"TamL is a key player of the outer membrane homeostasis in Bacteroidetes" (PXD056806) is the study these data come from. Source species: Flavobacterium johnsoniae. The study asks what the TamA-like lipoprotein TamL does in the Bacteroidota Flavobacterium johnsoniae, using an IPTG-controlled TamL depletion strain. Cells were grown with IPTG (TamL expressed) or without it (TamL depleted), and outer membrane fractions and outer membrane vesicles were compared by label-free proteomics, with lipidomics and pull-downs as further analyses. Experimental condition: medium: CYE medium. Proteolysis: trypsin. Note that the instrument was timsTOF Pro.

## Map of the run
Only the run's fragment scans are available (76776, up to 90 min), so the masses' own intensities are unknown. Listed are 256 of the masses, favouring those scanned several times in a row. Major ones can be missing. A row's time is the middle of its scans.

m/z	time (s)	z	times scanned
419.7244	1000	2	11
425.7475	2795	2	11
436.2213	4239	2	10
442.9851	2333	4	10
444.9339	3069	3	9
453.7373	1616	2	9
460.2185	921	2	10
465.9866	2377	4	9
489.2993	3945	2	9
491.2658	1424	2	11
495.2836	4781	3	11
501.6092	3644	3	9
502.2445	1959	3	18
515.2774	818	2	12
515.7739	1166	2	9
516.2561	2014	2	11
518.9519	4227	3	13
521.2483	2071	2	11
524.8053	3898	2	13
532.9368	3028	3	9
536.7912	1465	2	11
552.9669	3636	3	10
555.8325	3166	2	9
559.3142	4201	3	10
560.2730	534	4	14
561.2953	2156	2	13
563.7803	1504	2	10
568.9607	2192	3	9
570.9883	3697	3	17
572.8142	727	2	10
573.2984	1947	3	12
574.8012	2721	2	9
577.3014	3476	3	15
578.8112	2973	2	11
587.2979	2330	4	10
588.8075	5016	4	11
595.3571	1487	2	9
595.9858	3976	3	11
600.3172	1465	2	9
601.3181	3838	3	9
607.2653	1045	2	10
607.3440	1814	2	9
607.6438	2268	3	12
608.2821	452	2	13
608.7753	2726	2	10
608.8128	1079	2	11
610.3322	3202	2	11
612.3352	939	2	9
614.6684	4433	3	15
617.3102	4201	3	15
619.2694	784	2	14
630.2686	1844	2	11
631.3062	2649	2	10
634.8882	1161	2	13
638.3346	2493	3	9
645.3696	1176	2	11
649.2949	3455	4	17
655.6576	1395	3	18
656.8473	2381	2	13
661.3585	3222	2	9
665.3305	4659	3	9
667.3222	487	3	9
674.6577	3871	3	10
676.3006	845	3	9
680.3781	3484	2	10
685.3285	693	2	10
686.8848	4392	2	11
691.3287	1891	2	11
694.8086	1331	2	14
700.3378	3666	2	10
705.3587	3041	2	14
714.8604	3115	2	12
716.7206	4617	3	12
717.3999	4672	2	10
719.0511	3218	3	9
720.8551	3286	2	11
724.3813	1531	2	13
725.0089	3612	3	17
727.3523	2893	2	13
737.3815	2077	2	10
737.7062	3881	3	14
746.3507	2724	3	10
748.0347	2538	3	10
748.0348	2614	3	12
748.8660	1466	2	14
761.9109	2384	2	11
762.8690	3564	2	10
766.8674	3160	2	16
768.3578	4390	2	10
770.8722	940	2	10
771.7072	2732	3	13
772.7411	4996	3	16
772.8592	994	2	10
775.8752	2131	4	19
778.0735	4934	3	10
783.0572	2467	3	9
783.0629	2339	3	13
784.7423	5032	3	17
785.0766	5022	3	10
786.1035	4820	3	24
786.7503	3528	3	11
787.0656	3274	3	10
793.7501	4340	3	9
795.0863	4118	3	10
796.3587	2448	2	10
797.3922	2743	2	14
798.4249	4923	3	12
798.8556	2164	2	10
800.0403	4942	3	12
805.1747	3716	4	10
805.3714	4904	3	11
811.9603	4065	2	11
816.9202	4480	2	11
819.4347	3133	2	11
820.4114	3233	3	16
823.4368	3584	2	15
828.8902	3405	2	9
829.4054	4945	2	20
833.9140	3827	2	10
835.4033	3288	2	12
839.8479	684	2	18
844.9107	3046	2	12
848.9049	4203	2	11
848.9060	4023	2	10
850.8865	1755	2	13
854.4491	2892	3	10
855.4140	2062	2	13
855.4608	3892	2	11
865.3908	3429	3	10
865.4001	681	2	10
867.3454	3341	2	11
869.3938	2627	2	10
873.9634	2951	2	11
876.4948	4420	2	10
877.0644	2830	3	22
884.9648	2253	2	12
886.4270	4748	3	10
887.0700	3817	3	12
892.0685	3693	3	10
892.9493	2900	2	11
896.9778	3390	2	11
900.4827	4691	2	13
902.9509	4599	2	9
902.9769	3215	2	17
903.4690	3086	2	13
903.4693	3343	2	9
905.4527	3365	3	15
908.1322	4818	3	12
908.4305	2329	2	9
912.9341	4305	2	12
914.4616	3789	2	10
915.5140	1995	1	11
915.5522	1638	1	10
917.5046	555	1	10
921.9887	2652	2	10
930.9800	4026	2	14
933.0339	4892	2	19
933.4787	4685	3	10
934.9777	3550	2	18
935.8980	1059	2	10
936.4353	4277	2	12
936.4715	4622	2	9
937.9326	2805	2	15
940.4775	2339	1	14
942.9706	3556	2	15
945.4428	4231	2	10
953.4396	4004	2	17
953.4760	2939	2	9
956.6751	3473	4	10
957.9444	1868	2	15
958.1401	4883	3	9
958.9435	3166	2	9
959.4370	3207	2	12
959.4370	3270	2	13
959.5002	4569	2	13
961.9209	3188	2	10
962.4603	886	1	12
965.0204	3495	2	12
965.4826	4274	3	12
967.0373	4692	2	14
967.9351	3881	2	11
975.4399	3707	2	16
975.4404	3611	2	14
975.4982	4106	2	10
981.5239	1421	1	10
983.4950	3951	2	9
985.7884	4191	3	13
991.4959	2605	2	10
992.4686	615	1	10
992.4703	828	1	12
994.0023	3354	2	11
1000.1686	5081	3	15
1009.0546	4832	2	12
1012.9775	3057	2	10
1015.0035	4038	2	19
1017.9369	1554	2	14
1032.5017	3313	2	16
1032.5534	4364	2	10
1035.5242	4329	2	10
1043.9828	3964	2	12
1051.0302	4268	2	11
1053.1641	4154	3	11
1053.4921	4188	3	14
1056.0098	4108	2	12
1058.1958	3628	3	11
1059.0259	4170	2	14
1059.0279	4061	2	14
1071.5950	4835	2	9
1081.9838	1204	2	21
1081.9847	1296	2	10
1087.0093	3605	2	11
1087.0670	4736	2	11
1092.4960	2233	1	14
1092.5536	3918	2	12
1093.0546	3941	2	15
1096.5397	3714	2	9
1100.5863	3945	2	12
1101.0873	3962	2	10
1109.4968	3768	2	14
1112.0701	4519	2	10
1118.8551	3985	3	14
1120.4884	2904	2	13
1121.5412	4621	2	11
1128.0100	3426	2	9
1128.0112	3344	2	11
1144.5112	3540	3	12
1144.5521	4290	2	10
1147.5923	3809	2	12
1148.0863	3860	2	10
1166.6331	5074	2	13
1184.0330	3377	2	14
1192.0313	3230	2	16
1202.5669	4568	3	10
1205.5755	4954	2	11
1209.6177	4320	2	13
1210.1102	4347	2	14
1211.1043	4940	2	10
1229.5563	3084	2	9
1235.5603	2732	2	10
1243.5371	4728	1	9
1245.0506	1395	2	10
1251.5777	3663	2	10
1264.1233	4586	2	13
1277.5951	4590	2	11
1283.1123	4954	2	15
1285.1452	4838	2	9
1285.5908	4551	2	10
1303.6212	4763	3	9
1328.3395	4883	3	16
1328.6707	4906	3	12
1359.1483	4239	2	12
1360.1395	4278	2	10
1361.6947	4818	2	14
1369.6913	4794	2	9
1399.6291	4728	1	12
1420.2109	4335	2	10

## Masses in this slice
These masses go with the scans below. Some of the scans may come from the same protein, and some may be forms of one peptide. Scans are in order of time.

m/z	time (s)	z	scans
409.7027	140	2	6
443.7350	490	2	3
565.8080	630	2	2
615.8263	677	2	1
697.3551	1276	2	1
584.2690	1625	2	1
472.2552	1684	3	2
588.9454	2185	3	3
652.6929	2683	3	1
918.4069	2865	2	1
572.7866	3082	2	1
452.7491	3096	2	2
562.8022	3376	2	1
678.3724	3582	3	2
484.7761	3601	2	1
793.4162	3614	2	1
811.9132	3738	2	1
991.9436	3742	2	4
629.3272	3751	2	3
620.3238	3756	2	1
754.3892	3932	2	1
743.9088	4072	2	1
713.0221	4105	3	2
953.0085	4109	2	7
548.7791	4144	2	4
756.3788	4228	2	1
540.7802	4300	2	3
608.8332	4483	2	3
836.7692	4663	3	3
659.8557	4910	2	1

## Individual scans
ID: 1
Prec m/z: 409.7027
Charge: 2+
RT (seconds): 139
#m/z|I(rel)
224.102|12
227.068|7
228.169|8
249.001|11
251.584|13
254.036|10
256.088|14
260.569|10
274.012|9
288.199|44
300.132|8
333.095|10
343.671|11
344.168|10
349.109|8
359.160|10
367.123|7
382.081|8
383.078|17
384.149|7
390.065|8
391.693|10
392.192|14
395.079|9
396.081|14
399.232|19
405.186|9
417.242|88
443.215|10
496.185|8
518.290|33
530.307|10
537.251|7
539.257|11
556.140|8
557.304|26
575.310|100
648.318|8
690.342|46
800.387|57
Interpretation: QDGTELR
Estimated probability: 99%
Could also be: none close
Protein: DUF3078 domain-containing protein (Fjoh_1522, A5FJS1)
What each peak is: {"227.068": "b2-NH3", "288.199": "y2", "384.149": "b4-H2O", "399.232": "y3-H2O", "417.242": "y3", "518.290": "y4", "557.304": "y5-H2O", "575.310": "y5", "690.342": "y6"}

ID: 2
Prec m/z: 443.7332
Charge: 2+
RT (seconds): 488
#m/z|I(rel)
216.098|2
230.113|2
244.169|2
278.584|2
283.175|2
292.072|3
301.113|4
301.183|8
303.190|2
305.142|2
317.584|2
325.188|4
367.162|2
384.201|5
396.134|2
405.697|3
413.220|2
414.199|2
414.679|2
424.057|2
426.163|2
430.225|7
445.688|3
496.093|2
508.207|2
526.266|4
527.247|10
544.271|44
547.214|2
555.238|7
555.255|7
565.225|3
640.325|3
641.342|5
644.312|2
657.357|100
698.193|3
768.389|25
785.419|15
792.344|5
Interpretation: TQINEGPK
Estimated probability: 99%
Could also be: none close
Protein: DUF3078 domain-containing protein (Fjoh_1522, A5FJS1)
What each peak is: {"230.113": "b2", "244.169": "y2", "283.175": "y3-H2O", "301.113": "int NEG", "301.183": "y3", "325.188": "b3-H2O", "384.201": "y7-H2O 2+", "414.199": "int INEG", "430.225": "y4", "526.266": "y5-H2O", "527.247": "y5-NH3", "544.271": "y5", "640.325": "y6-NH3", "657.357": "y6", "768.389": "y7-NH3", "785.419": "y7"}

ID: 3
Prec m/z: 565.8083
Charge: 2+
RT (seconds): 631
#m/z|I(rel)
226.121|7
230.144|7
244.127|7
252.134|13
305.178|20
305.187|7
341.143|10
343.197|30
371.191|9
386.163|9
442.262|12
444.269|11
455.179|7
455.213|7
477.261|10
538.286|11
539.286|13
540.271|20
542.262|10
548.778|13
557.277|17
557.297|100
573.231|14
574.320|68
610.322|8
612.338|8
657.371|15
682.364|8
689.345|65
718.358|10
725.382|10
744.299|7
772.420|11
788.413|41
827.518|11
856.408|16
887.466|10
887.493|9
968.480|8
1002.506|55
Interpretation: KDVVDPATGTK
Estimated probability: 99%
Could also be: none close
Protein: DUF3078 domain-containing protein (Fjoh_1522, A5FJS1)
What each peak is: {"226.121": "b2-H2O", "244.127": "b2", "305.178": "y3", "343.197": "b3", "442.262": "b4", "477.261": "y5", "539.286": "b5-H2O", "540.271": "b5-NH3", "557.297": "b5", "574.320": "y6", "689.345": "y7", "725.382": "b7", "788.413": "y8", "887.493": "y9", "1002.506": "y10"}

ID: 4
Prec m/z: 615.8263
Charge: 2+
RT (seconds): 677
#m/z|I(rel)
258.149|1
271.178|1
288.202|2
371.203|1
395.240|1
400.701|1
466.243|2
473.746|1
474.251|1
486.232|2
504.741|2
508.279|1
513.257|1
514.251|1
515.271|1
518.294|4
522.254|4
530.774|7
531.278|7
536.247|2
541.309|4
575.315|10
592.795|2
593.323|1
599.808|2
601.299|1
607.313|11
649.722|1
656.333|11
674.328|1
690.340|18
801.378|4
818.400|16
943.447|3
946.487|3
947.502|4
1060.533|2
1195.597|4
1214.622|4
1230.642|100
Against scan 1, the neutral mass is about 412.25 Da heavier. Recurring here: that scan's y2, y4, y5 and y6.
Interpretation: GLNKQDGTELR
Estimated probability: 99%
Could also be: none close
Protein: DUF3078 domain-containing protein (Fjoh_1522, A5FJS1)
What each peak is: {"271.178": "y2-NH3", "288.202": "y2", "371.203": "int NKQ", "395.240": "b4-H2O", "400.701": "y7-H2O 2+", "473.746": "y8 2+", "486.232": "int NKQD", "518.294": "y4", "522.254": "y9-NH3 2+", "530.774": "y9 2+", "531.278": "y9 2+ M+1", "541.309": "b5", "575.315": "y5", "607.313": "precursor-NH3 2+", "656.333": "b6", "690.340": "y6", "801.378": "y7-NH3", "818.400": "y7", "943.447": "b9", "946.487": "y8", "1060.533": "y9", "1230.642": "precursor"}

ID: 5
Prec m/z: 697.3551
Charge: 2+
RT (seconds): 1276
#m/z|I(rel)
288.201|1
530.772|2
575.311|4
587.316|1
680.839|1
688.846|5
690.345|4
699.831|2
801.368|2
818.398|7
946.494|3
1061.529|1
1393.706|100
Compared with scan 4, the neutral mass is about 163.06 Da heavier. Shared peaks include scan 4's y2, y5, y6, y7, y8 and y9 2+.
Interpretation: YGLNKQDGTELR
Estimated probability: 99%
Could also be: none close
Protein: DUF3078 domain-containing protein (Fjoh_1522, A5FJS1)
What each peak is: {"288.201": "y2", "530.772": "y9 2+", "575.311": "y5", "587.316": "y10 2+", "688.846": "precursor-NH3 2+", "690.345": "y6", "801.368": "y7-NH3", "818.398": "y7", "946.494": "y8", "1393.706": "precursor"}

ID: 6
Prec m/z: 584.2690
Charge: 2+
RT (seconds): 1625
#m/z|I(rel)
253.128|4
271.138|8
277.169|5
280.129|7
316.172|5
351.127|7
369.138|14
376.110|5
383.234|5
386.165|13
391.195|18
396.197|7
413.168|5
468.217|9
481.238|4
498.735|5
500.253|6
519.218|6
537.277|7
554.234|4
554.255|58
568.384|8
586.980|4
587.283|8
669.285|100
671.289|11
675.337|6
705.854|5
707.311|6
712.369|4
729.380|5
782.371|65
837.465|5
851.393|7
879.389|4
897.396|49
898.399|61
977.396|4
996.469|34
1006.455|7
Interpretation: GNVDIDYDTR
Estimated probability: 99%
Could also be: none close
Protein: DUF3078 domain-containing protein (Fjoh_1522, A5FJS1)
What each peak is: {"253.128": "b3-H2O", "271.138": "b3", "369.138": "b4-NH3", "386.165": "b4", "391.195": "y3", "481.238": "b5-H2O", "498.735": "y8 2+", "554.255": "y4", "669.285": "y5", "782.371": "y6", "879.389": "y7-H2O", "897.396": "y7", "996.469": "y8"}

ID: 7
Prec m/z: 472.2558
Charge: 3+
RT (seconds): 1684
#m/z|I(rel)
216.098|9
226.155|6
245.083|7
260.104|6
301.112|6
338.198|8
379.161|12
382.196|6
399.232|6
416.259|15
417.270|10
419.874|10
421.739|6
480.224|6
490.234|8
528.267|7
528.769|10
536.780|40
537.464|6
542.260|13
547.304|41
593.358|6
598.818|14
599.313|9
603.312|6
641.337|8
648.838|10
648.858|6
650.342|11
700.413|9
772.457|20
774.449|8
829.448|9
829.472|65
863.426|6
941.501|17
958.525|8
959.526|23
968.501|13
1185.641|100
Relative to scan 2, the neutral mass is about 528.29 Da heavier. Shifted by that mass: scan 2's y2 to 772.457 (y6 here), y3 to 829.472 (y7 here), y4 to 958.525 (y8 here), y6 to 1185.641 (y10 here).
Interpretation: TQINEGPKMQLR
Estimated probability: 99%
Could also be: none close
Protein: DUF3078 domain-containing protein (Fjoh_1522, A5FJS1)
What each peak is: {"226.155": "int PK", "301.112": "int NEG", "338.198": "y5 2+", "399.232": "y3-NH3", "416.259": "y3", "528.267": "y9-NH3 2+", "536.780": "y9 2+", "547.304": "y4", "648.838": "y11-NH3 2+", "772.457": "y6", "829.472": "y7", "941.501": "y8-NH3", "958.525": "y8", "1185.641": "y10"}

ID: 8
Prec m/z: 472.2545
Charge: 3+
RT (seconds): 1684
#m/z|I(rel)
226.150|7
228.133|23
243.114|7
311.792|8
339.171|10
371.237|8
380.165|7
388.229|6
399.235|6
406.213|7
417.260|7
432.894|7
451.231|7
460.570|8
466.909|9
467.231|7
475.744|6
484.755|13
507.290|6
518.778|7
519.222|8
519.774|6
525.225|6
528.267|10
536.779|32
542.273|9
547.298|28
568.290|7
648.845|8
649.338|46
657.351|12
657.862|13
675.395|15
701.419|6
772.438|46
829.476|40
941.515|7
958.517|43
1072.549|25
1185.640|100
The same precursor as scan 7 and at about the same time. The peaks in common include scan 7's y4, y7, y8, y9 2+ and y10.
Interpretation: TQINEGPKMQLR
Estimated probability: 99%
Could also be: none close
Protein: DUF3078 domain-containing protein (Fjoh_1522, A5FJS1)
What each peak is: {"228.133": "int IN", "399.235": "y3-NH3", "528.267": "y9-NH3 2+", "536.779": "y9 2+", "547.298": "y4", "648.845": "y11-NH3 2+", "657.351": "y11 2+", "675.395": "y5", "772.438": "y6", "829.476": "y7", "958.517": "y8", "1072.549": "y9", "1185.640": "y10"}

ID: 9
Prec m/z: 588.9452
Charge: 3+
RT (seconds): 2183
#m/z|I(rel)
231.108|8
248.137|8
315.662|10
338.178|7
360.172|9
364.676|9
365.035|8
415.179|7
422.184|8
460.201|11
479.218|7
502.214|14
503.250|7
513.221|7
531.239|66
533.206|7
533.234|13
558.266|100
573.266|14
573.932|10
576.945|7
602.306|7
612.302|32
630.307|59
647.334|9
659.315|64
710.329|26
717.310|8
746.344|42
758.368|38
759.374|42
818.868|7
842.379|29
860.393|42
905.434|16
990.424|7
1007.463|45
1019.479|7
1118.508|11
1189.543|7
Interpretation: KTDDAVQFNSTYGYR
Estimated probability: 99%
Could also be: none close
Protein: DUF3078 domain-containing protein (Fjoh_1522, A5FJS1)
What each peak is: {"315.662": "b6 2+", "338.178": "y2", "364.676": "y6-H2O 2+", "422.184": "y7-NH3 2+", "460.201": "b4", "513.221": "b5-H2O", "531.239": "b5", "558.266": "y4", "612.302": "b6-H2O", "630.307": "b6", "659.315": "y5", "746.344": "y6", "758.368": "b7", "818.868": "y14 2+", "842.379": "y7-H2O", "860.393": "y7", "905.434": "b8", "990.424": "y8-NH3", "1007.463": "y8", "1019.479": "b9", "1118.508": "y9-NH3", "1189.543": "b11-H2O"}

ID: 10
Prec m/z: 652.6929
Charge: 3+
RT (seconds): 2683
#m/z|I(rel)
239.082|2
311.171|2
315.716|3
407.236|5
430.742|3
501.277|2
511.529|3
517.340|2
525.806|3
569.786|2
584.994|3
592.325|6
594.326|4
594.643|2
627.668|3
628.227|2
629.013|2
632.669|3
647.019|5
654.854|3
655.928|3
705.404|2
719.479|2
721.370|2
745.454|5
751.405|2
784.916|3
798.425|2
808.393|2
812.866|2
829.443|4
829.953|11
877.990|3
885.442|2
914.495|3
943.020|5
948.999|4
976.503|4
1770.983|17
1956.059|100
Interpretation: ANIGVHIIYDDDIKNKK
Estimated probability: 50%
Could also be: ANIGVHLIYDDDIKNKK (prob. 50%)
These differ only by I and L, which have the same mass.
Protein: DUF3078 domain-containing protein (Fjoh_1522, A5FJS1)
What each peak is (best match): {"315.716": "y5 2+", "407.236": "int IGVH", "430.742": "y7 2+", "517.340": "y4", "569.786": "y9 2+", "592.325": "b6", "629.013": "y16 3+", "647.019": "precursor-NH3 3+", "705.404": "b7", "745.454": "y6", "751.405": "y12 2+", "829.443": "y14 2+", "943.020": "y16 2+", "1770.983": "y15", "1956.059": "precursor"}

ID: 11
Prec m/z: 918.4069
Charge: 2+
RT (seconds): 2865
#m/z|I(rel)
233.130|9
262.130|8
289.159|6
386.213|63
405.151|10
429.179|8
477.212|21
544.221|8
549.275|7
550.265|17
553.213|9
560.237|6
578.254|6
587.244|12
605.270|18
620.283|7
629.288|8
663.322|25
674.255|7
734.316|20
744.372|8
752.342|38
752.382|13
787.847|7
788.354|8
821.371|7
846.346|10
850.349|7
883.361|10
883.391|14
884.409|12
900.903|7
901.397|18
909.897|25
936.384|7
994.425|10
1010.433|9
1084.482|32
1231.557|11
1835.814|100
Interpretation: NFNTQFSNGYNYPNR
Estimated probability: 99%
Could also be: none close
Protein: DUF3078 domain-containing protein (Fjoh_1522, A5FJS1)
What each peak is: {"289.159": "y2", "386.213": "y3", "477.212": "b4", "549.275": "y4", "605.270": "b5", "663.322": "y5", "734.316": "b6-H2O", "752.342": "b6", "787.847": "y13 2+", "788.354": "y13 2+ M+1", "821.371": "b7-H2O", "883.391": "y7", "909.897": "precursor-NH3 2+", "936.384": "b8-NH3", "1010.433": "b9", "1084.482": "y9", "1231.557": "y10", "1835.814": "precursor"}

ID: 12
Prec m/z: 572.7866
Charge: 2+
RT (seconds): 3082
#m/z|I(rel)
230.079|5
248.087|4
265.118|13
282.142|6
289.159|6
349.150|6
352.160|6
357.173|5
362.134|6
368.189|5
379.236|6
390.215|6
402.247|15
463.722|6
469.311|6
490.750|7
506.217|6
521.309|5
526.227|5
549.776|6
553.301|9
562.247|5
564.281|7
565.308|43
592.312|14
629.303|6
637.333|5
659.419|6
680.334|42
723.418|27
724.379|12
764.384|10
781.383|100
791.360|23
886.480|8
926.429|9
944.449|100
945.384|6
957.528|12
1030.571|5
Interpretation: SLYTDYLNR
Estimated probability: 99%
Could also be: none close
Protein: DUF3078 domain-containing protein (Fjoh_1522, A5FJS1)
What each peak is: {"265.118": "int YT", "289.159": "y2", "402.247": "y3", "463.722": "y7-H2O 2+", "562.247": "b5-H2O", "564.281": "precursor-NH3 2+", "565.308": "y4", "680.334": "y5", "781.383": "y6", "926.429": "y7-H2O", "944.449": "y7"}

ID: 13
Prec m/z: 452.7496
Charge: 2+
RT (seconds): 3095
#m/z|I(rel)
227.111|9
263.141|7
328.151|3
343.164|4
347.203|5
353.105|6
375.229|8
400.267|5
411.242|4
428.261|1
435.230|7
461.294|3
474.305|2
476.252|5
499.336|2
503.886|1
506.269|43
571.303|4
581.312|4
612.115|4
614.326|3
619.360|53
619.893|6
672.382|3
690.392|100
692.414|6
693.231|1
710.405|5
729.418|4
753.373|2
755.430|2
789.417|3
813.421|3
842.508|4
Interpretation: DVAISRPF
Estimated probability: 98%
Could also be: none close
Protein: DUF3078 domain-containing protein (Fjoh_1522, A5FJS1)
What each peak is: {"263.141": "y2", "428.261": "int AISR", "506.269": "y4", "619.360": "y5", "672.382": "y6-H2O", "690.392": "y6"}

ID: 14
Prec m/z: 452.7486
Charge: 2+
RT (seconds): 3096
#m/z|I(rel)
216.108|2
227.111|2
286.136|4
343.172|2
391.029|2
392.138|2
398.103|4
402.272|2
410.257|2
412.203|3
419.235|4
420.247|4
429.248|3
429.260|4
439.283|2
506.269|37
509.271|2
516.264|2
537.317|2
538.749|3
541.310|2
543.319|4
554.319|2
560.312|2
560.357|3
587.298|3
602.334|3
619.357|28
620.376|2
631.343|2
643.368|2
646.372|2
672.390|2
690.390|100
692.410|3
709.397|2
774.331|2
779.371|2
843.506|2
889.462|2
The same precursor as scan 13 and at about the same time. Shared peaks include scan 13's y4, y5 and y6.
Interpretation: DVAISRPF
Estimated probability: 98%
Could also be: none close
Protein: DUF3078 domain-containing protein (Fjoh_1522, A5FJS1)
What each peak is: {"286.136": "b3", "419.235": "y3", "506.269": "y4", "602.334": "y5-NH3", "619.357": "y5", "672.390": "y6-H2O", "690.390": "y6"}

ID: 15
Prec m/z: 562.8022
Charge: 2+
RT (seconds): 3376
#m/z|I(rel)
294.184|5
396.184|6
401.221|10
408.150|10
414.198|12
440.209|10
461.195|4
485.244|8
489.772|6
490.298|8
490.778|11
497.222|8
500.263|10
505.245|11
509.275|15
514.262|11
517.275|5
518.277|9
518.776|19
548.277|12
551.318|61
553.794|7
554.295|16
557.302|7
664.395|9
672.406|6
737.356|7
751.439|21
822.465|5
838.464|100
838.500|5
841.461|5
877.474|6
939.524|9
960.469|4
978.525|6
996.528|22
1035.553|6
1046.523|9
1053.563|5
Interpretation: AGGTSSISGLFK
Estimated probability: 99%
Could also be: none close
Protein: DUF3078 domain-containing protein (Fjoh_1522, A5FJS1)
What each peak is: {"294.184": "y2", "461.195": "b6", "489.772": "y10-H2O 2+", "518.277": "y11-H2O 2+", "518.776": "y11-NH3 2+", "551.318": "y5", "553.794": "precursor-H2O 2+", "554.295": "precursor-NH3 2+", "664.395": "y6", "751.439": "y7", "838.464": "y8", "939.524": "y9", "960.469": "b11-H2O", "978.525": "y10-H2O", "996.528": "y10", "1035.553": "y11-H2O", "1053.563": "y11"}

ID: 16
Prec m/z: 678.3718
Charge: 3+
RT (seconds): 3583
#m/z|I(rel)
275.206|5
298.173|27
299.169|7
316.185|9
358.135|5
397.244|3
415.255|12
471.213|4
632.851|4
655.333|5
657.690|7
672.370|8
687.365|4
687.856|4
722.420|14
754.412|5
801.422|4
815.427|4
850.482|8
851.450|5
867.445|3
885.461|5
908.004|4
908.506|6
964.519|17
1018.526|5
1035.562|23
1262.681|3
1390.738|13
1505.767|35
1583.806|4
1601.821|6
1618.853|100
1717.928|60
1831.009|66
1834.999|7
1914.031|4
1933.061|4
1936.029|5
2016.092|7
Interpretation: TTLVLDQNLANQGSFGVKK
Estimated probability: 99%
Could also be: none close
Protein: DUF3078 domain-containing protein (Fjoh_1522, A5FJS1)
What each peak is: {"275.206": "y2", "298.173": "b3-H2O", "299.169": "int NLA", "316.185": "b3", "358.135": "int DQN", "397.244": "b4-H2O", "415.255": "b4", "672.370": "precursor-H2O 3+", "687.365": "y13-NH3 2+", "722.420": "y7", "801.422": "y15-NH3 2+", "850.482": "y8", "867.445": "b8-H2O", "885.461": "b8", "964.519": "y9", "1018.526": "y10-NH3", "1035.562": "y10", "1262.681": "y12", "1390.738": "y13", "1505.767": "y14", "1601.821": "y15-NH3", "1618.853": "y15", "1717.928": "y16", "1831.009": "y17", "1914.031": "y18-H2O"}

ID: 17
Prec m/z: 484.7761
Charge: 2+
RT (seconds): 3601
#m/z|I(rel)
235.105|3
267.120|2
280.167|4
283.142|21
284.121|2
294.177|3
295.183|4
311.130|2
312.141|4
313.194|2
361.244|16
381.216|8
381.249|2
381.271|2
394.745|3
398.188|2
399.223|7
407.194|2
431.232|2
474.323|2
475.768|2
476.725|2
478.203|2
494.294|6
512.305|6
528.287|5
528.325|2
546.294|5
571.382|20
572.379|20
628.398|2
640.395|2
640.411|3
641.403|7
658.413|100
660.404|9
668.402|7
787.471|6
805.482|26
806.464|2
Interpretation: YFSPITLK
Estimated probability: 99%
Could also be: none close
Protein: DUF3078 domain-containing protein (Fjoh_1522, A5FJS1)
What each peak is: {"283.142": "a2", "361.244": "y3", "399.223": "int SPIT", "475.768": "precursor-H2O 2+", "571.382": "y5", "658.413": "y6", "787.471": "y7-H2O", "805.482": "y7"}

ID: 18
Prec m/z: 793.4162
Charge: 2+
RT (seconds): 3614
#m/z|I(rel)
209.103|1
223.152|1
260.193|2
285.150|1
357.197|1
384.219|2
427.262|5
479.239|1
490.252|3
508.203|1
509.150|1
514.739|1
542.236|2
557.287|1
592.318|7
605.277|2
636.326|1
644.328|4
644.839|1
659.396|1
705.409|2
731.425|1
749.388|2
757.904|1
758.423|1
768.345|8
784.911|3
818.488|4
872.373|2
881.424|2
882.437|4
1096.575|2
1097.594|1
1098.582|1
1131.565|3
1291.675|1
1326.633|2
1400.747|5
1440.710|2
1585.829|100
Interpretation: ANIGVHIIYDDDIK
Estimated probability: 50%
Could also be: ANIGVHLIYDDDIK (prob. 50%)
These differ only by I and L, which have the same mass.
Protein: DUF3078 domain-containing protein (Fjoh_1522, A5FJS1)
What each peak is (best match): {"260.193": "y2", "490.252": "y4", "509.150": "int YDDD", "557.287": "y9-H2O 2+", "592.318": "b6", "605.277": "y5", "644.328": "y11 2+", "705.409": "b7", "749.388": "y13-NH3 2+", "757.904": "y13 2+", "768.345": "y6", "784.911": "precursor-NH3 2+", "818.488": "b8", "881.424": "y7", "1096.575": "b10", "1131.565": "y9", "1326.633": "b12", "1400.747": "y12", "1585.829": "precursor"}

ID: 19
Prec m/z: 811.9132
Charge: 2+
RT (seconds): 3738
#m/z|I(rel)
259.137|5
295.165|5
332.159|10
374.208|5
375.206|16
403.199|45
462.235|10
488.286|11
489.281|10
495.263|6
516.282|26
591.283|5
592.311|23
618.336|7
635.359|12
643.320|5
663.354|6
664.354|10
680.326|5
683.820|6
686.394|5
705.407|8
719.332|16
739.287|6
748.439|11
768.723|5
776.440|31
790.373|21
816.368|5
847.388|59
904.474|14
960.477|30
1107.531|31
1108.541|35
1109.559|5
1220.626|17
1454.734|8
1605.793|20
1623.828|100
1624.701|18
Interpretation: APAYIFLGAGAENSNK
Estimated probability: 99%
Could also be: none close
Protein: DUF3078 domain-containing protein (Fjoh_1522, A5FJS1)
What each peak is: {"332.159": "int PAY", "375.206": "a4", "403.199": "b4", "462.235": "y4", "488.286": "a5", "495.263": "int AYIF", "516.282": "b5", "591.283": "y5", "592.311": "int PAYIF", "635.359": "a6", "663.354": "b6", "719.332": "y7", "748.439": "a7", "776.440": "b7", "790.373": "y8", "847.388": "y9", "960.477": "y10", "1107.531": "y11", "1108.541": "y11 M+1", "1220.626": "y12", "1454.734": "y14"}

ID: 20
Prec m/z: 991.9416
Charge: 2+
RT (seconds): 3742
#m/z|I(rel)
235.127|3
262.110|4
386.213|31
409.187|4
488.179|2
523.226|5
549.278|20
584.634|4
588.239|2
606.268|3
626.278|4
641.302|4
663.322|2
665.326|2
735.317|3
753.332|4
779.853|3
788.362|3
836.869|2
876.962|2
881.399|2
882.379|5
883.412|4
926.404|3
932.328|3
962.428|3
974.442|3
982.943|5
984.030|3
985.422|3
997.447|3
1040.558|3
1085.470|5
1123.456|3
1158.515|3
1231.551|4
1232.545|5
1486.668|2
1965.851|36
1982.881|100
Relative to scan 11, the neutral mass is about 147.07 Da heavier. Shared peaks include that scan's y3, y4, y5 and y10.
Interpretation: FNFNTQFSNGYNYPNR
Estimated probability: 99%
Could also be: none close
Protein: DUF3078 domain-containing protein (Fjoh_1522, A5FJS1)
What each peak is: {"386.213": "y3", "409.187": "b3", "523.226": "b4", "549.278": "y4", "606.268": "b5-H2O", "663.322": "y5", "881.399": "b7-H2O", "882.379": "b7-NH3", "883.412": "y7", "982.943": "precursor-H2O 2+", "997.447": "y8", "1231.551": "y10", "1232.545": "y10 M+1", "1982.881": "precursor"}

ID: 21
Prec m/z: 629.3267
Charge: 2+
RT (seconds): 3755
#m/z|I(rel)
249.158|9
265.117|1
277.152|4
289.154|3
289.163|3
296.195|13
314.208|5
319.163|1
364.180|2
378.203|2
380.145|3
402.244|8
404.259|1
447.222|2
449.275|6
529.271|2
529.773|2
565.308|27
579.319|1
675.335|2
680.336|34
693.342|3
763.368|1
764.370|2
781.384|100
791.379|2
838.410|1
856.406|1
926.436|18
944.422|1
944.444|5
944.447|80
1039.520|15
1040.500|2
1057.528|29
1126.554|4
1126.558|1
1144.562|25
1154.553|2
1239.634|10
Compared with scan 12, this peptide measures about 113.08 Da heavier. The peaks in common include that scan's y2, y3, y4, y5, y6 and y7.
Interpretation: LSLYTDYLNR
Estimated probability: 99%
Could also be: none close
Protein: DUF3078 domain-containing protein (Fjoh_1522, A5FJS1)
What each peak is: {"249.158": "int LY-CO", "265.117": "int YT", "277.152": "int LY", "289.163": "y2", "296.195": "b3-H2O", "314.208": "b3", "378.203": "int LYT", "380.145": "int YTD", "402.244": "y3", "529.271": "y8 2+", "529.773": "y8 2+ M+1", "565.308": "y4", "675.335": "b6-H2O", "680.336": "y5", "693.342": "b6", "763.368": "y6-H2O", "764.370": "y6-NH3", "781.384": "y6", "838.410": "b7-H2O", "856.406": "b7", "926.436": "y7-H2O", "944.447": "y7", "1039.520": "y8-H2O", "1040.500": "y8-NH3", "1057.528": "y8", "1126.554": "y9-H2O", "1144.562": "y9"}

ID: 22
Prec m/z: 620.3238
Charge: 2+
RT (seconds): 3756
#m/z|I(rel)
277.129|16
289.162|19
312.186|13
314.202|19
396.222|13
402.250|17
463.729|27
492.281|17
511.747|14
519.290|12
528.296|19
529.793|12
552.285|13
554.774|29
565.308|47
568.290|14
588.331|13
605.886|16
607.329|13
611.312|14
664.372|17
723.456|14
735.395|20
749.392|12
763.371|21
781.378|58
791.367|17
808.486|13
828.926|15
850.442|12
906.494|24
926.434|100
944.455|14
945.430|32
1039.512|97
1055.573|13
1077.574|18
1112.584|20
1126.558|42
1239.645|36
Against scan 21, this peptide measures about 18.01 Da lighter. Recurring here: scan 21's b3, y2, y3 and y4. Moved by the same mass: that scan's y6 to 763.371, y7 to 926.434, y8 to 1039.512, y9 to 1126.558.
Interpretation: LSLYT(-18.01)DYLNR
Estimated probability: 55%
Could also be: LSLYTD(-18.01)YLNR (prob. 30%)
These differ only in where the modification sits.
Protein: DUF3078 domain-containing protein (Fjoh_1522, A5FJS1)
What each peak is (best match): {"289.162": "y2", "314.202": "b3", "402.250": "y3", "463.729": "y7 2+", "511.747": "y8-NH3 2+", "554.774": "y9-H2O 2+", "565.308": "y4", "611.312": "precursor-H2O 2+", "763.371": "y6", "926.434": "y7", "1039.512": "y8", "1126.558": "y9"}

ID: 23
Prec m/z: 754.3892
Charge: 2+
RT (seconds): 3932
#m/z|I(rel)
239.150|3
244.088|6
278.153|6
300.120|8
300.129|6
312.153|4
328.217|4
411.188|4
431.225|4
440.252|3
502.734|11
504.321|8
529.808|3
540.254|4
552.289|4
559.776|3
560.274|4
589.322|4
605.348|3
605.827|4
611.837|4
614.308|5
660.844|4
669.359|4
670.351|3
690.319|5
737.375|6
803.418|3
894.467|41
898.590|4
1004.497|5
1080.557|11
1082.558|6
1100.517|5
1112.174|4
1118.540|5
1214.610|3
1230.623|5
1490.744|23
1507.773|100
Interpretation: GNQKWFNELIMK
Estimated probability: 90%
Could also be: none close
Protein: DUF3078 domain-containing protein (Fjoh_1522, A5FJS1)
What each peak is: {"278.153": "y2", "300.129": "b3", "502.734": "b8 2+", "504.321": "y4", "614.308": "b5", "894.467": "y7", "1080.557": "y8", "1100.517": "b9-NH3", "1230.623": "b10", "1507.773": "precursor"}

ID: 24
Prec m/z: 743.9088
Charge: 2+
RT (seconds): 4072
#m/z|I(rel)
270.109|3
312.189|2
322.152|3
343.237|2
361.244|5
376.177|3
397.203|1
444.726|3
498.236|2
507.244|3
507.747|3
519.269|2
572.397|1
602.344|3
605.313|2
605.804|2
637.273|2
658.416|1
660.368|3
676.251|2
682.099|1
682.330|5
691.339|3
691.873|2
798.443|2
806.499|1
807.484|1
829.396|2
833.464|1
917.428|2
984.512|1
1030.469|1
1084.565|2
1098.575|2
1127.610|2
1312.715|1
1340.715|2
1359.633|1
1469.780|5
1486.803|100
Interpretation: NRTFYFSPITLK
Estimated probability: 99%
Could also be: none close
Protein: DUF3078 domain-containing protein (Fjoh_1522, A5FJS1)
What each peak is: {"343.237": "y3-H2O", "361.244": "y3", "498.236": "b8-H2O 2+", "507.244": "b8 2+", "507.747": "b8 2+ M+1", "519.269": "b4", "605.313": "b10-H2O 2+", "605.804": "b10-NH3 2+", "658.416": "y6", "682.330": "b5", "829.396": "b6", "1098.575": "y9-NH3", "1340.715": "b11", "1486.803": "precursor"}

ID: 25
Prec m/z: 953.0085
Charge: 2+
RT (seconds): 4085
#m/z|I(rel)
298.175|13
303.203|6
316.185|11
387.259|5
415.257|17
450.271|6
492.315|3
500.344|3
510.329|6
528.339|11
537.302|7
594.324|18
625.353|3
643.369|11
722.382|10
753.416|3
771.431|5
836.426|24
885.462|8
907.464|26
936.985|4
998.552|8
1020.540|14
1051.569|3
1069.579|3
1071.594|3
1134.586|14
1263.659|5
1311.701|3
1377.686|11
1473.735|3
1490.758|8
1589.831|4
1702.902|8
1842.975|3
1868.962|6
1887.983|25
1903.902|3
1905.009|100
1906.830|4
Compared with scan 16, this peptide measures about 128.09 Da lighter. Shared peaks include that scan's b3, b4 and b8. Moved by the same mass: that scan's y7 to 594.324 (y6 here), y8 to 722.382 (y7 here), y9 to 836.426 (y8 here), y10 to 907.464 (y9 here), y12 to 1134.586 (y11 here).
Interpretation: TTLVLDQNLANQGSFGVK
Estimated probability: 99%
Could also be: none close
Protein: DUF3078 domain-containing protein (Fjoh_1522, A5FJS1)
What each peak is: {"298.175": "b3-H2O", "303.203": "y3", "316.185": "b3", "387.259": "a4", "415.257": "b4", "450.271": "y4", "500.344": "a5", "510.329": "b5-H2O", "528.339": "b5", "537.302": "y5", "594.324": "y6", "625.353": "b6-H2O", "643.369": "b6", "722.382": "y7", "753.416": "b7-H2O", "771.431": "b7", "836.426": "y8", "885.462": "b8", "907.464": "y9", "998.552": "b9", "1020.540": "y10", "1051.569": "b10-H2O", "1069.579": "b10", "1134.586": "y11", "1311.701": "b12", "1377.686": "y13", "1473.735": "y14-NH3", "1490.758": "y14", "1589.831": "y15", "1702.902": "y16", "1905.009": "precursor"}

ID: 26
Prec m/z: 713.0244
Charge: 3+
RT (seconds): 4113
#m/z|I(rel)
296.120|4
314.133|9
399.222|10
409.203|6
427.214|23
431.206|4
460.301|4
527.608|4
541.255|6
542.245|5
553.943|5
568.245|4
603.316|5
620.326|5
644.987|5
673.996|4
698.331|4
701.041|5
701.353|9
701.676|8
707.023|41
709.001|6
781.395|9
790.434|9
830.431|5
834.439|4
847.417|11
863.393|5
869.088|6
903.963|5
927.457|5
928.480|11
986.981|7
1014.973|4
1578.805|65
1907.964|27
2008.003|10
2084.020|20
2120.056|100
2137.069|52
Interpretation: QTTLDPNQSPKPPSNWAQK
Estimated probability: 90%
Could also be: none close
Protein: DUF3078 domain-containing protein (Fjoh_1522, A5FJS1)
What each peak is: {"314.133": "b3-NH3", "427.214": "b4-NH3", "541.255": "b5-H2O", "542.245": "b5-NH3", "620.326": "y11 2+", "707.023": "precursor-H2O 3+", "781.395": "y14-NH3 2+", "830.431": "y7", "847.417": "y15 2+", "903.963": "y16 2+", "927.457": "y8", "986.981": "b18-H2O 2+", "1578.805": "y14", "1907.964": "y17", "2137.069": "precursor"}

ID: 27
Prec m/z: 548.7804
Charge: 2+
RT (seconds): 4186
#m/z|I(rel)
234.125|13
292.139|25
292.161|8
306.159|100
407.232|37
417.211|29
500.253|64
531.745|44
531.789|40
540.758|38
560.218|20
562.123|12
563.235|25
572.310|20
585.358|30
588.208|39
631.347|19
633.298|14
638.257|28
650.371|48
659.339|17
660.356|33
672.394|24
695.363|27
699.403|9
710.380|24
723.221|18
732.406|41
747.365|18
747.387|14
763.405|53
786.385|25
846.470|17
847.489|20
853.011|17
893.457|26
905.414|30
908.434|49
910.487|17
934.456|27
Interpretation: WFNELIM(+15.99)K
Estimated probability: 90%
Could also be: none close
Protein: DUF3078 domain-containing protein (Fjoh_1522, A5FJS1)
What each peak is: {"306.159": "a2", "407.232": "y3", "560.218": "b4-NH3", "585.358": "y5-CH4SO", "631.347": "y5-H2O", "699.403": "y6-CH4SO", "763.405": "y6", "786.385": "b6-NH3", "846.470": "y7-CH4SO", "893.457": "y7-NH3", "910.487": "y7"}

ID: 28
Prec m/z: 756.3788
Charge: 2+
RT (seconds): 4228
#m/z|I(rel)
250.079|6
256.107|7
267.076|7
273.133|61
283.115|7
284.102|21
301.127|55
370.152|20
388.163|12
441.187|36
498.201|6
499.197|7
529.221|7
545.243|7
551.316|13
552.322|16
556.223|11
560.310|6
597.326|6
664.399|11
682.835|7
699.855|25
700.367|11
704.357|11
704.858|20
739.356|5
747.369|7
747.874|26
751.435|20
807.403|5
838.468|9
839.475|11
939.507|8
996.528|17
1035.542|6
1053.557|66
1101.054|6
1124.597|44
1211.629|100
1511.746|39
Against scan 15, this peptide measures about 387.15 Da heavier. The peaks in common include scan 15's y5, y6, y7, y8, y9, y10 and y11.
Interpretation: NWSAGGTSSISGLFK
Estimated probability: 99%
Could also be: none close
Protein: DUF3078 domain-containing protein (Fjoh_1522, A5FJS1)
What each peak is: {"273.133": "a2", "283.115": "b2-H2O", "284.102": "b2-NH3", "301.127": "b2", "370.152": "b3-H2O", "388.163": "b3", "441.187": "b4-H2O", "498.201": "b5-H2O", "499.197": "b5-NH3", "551.316": "y5", "556.223": "b6-NH3", "664.399": "y6", "747.369": "precursor-H2O 2+", "747.874": "precursor-NH3 2+", "751.435": "y7", "838.468": "y8", "939.507": "y9", "996.528": "y10", "1035.542": "y11-H2O", "1053.557": "y11", "1124.597": "y12", "1211.629": "y13", "1511.746": "precursor"}

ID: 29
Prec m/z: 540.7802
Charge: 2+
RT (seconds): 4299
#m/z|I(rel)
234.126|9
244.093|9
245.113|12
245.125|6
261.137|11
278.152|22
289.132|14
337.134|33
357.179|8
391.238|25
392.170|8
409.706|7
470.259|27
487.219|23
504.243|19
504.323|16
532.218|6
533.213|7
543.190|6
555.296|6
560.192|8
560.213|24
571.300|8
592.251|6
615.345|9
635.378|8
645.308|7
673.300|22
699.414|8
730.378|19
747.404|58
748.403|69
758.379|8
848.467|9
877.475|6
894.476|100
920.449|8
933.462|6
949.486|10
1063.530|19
Compared with scan 27, the neutral mass is about 16.00 Da lighter. Shifted by that mass: scan 27's y3 to 391.238, y6 to 747.404, y7 to 894.476.
Interpretation: WFNELIMK
Estimated probability: 99%
Could also be: none close
Protein: DUF3078 domain-containing protein (Fjoh_1522, A5FJS1)
What each peak is: {"244.093": "int NE", "278.152": "y2", "357.179": "int NEL", "391.238": "y3", "470.259": "int NELI", "504.243": "int FNEL", "504.323": "y4", "560.213": "b4-NH3", "615.345": "y5-H2O", "673.300": "b5-NH3", "730.378": "y6-NH3", "747.404": "y6", "894.476": "y7"}

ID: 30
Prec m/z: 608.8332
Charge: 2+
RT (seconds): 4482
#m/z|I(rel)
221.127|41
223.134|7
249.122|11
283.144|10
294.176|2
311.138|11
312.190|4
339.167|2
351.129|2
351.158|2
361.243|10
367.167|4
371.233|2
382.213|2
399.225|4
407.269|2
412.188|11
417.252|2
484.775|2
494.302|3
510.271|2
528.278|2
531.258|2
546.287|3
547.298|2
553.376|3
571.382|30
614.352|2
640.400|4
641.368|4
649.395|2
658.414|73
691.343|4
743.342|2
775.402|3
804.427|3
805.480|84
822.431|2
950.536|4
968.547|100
Against scan 17, the neutral mass is about 248.11 Da heavier. The peaks in common include that scan's y3, y5, y6 and y7.
Interpretation: TFYFSPITLK
Estimated probability: 99%
Could also be: none close
Protein: DUF3078 domain-containing protein (Fjoh_1522, A5FJS1)
What each peak is: {"221.127": "a2", "249.122": "b2", "283.144": "int FY-CO", "311.138": "int FY", "312.190": "int PIT", "361.243": "y3", "399.225": "int SPIT", "412.188": "b3", "484.775": "y8 2+", "553.376": "y5-H2O", "571.382": "y5", "640.400": "y6-H2O", "658.414": "y6", "743.342": "b6", "805.480": "y7", "950.536": "y8-H2O", "968.547": "y8"}

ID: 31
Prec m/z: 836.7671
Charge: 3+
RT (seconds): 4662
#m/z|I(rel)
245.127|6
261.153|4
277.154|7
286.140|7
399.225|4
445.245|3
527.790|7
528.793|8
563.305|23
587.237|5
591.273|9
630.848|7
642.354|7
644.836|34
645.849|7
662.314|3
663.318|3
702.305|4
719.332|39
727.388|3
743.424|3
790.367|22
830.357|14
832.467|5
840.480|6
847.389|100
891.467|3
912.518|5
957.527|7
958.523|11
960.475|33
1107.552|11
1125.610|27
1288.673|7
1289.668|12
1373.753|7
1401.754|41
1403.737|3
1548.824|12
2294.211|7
Relative to scan 19, the neutral mass is about 885.47 Da heavier. The peaks in common include that scan's y5, y7, y8, y9, y10 and y11. Moved by the same mass: scan 19's b4 to 1288.673 (b12 here), b5 to 1401.754 (b13 here), b6 to 1548.824 (b14 here).
Interpretation: DVAISRPFAPAYIFLGAGAENSNK
Estimated probability: 99%
Could also be: none close
Protein: DUF3078 domain-containing protein (Fjoh_1522, A5FJS1)
What each peak is: {"245.127": "int PF", "261.153": "y2", "277.154": "int YI", "286.140": "b3", "399.225": "b4", "445.245": "int PAYI", "527.790": "b10 2+", "563.305": "b11 2+", "591.273": "y5", "642.354": "b6", "644.836": "b12 2+", "662.314": "y6", "702.305": "y7-NH3", "719.332": "y7", "790.367": "y8", "830.357": "y9-NH3", "847.389": "y9", "957.527": "b9", "960.475": "y10", "1107.552": "y11", "1125.610": "b11", "1288.673": "b12", "1373.753": "a13", "1401.754": "b13", "1548.824": "b14", "2294.211": "y22"}

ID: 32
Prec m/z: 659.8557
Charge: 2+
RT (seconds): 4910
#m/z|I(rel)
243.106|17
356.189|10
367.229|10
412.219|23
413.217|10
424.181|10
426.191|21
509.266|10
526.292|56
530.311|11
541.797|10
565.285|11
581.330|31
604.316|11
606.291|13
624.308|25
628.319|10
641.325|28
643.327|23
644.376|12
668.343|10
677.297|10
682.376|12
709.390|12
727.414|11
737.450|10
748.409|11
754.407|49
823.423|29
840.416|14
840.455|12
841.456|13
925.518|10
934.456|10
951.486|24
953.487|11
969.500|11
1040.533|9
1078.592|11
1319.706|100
Interpretation: NQLGLDLSQIAF
Estimated probability: 99%
Could also be: none close
Protein: DUF3078 domain-containing protein (Fjoh_1522, A5FJS1)
What each peak is: {"243.106": "b2", "356.189": "b3", "413.217": "b4", "509.266": "b5-NH3", "526.292": "b5", "624.308": "b6-NH3", "641.325": "b6", "754.407": "b7", "823.423": "b8-H2O", "841.456": "b8", "951.486": "b9-H2O", "969.500": "b9"}

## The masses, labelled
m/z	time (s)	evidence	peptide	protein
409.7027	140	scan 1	QDGTELR	DUF3078 domain-containing protein (A5FJS1)
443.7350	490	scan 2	TQINEGPK	DUF3078 domain-containing protein (A5FJS1)
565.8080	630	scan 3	KDVVDPATGTK	DUF3078 domain-containing protein (A5FJS1)
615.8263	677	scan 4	GLNKQDGTELR	DUF3078 domain-containing protein (A5FJS1)
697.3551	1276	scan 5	YGLNKQDGTELR	DUF3078 domain-containing protein (A5FJS1)
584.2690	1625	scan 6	GNVDIDYDTR	DUF3078 domain-containing protein (A5FJS1)
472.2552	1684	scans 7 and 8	TQINEGPKMQLR	DUF3078 domain-containing protein (A5FJS1)
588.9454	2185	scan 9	KTDDAVQFNSTYGYR	DUF3078 domain-containing protein (A5FJS1)
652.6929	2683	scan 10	ANIGVHIIYDDDIKNKK (I or L uncertain)	DUF3078 domain-containing protein (A5FJS1)
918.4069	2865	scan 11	NFNTQFSNGYNYPNR	DUF3078 domain-containing protein (A5FJS1)
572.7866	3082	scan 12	SLYTDYLNR	DUF3078 domain-containing protein (A5FJS1)
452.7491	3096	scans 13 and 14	DVAISRPF	DUF3078 domain-containing protein (A5FJS1)
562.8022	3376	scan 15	AGGTSSISGLFK	DUF3078 domain-containing protein (A5FJS1)
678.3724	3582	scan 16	TTLVLDQNLANQGSFGVKK	DUF3078 domain-containing protein (A5FJS1)
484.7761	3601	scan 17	YFSPITLK	DUF3078 domain-containing protein (A5FJS1)
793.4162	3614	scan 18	ANIGVHIIYDDDIK (I or L uncertain)	DUF3078 domain-containing protein (A5FJS1)
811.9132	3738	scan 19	APAYIFLGAGAENSNK	DUF3078 domain-containing protein (A5FJS1)
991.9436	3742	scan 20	FNFNTQFSNGYNYPNR	DUF3078 domain-containing protein (A5FJS1)
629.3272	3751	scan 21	LSLYTDYLNR	DUF3078 domain-containing protein (A5FJS1)
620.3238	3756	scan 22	LSLYT(-18.01)DYLNR (site uncertain)	DUF3078 domain-containing protein (A5FJS1)
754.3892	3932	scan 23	GNQKWFNELIMK	DUF3078 domain-containing protein (A5FJS1)
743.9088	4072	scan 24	NRTFYFSPITLK	DUF3078 domain-containing protein (A5FJS1)
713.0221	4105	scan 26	QTTLDPNQSPKPPSNWAQK	DUF3078 domain-containing protein (A5FJS1)
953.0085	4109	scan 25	TTLVLDQNLANQGSFGVK	DUF3078 domain-containing protein (A5FJS1)
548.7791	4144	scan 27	WFNELIM(+15.99)K	DUF3078 domain-containing protein (A5FJS1)
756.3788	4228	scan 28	NWSAGGTSSISGLFK	DUF3078 domain-containing protein (A5FJS1)
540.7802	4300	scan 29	WFNELIMK	DUF3078 domain-containing protein (A5FJS1)
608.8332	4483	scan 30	TFYFSPITLK	DUF3078 domain-containing protein (A5FJS1)
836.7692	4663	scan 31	DVAISRPFAPAYIFLGAGAENSNK	DUF3078 domain-containing protein (A5FJS1)
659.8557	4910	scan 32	NQLGLDLSQIAF	DUF3078 domain-containing protein (A5FJS1)

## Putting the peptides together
- Scans 1, 2, 3, 4, 5, 6, 7, 8, 9, 10, 11, 12, 13, 14, 15, 16, 17, 18, 19, 20, 21, 22, 23, 24, 25, 26, 27, 28, 29, 30, 31 and 32: 28 peptides of DUF3078 domain-containing protein (Fjoh_1522, A5FJS1). These scans cover residues 25-55, 57-71, 81-119, 132-171, 174-204, 252-261, 263-272 and 283-321 of its 333 residues.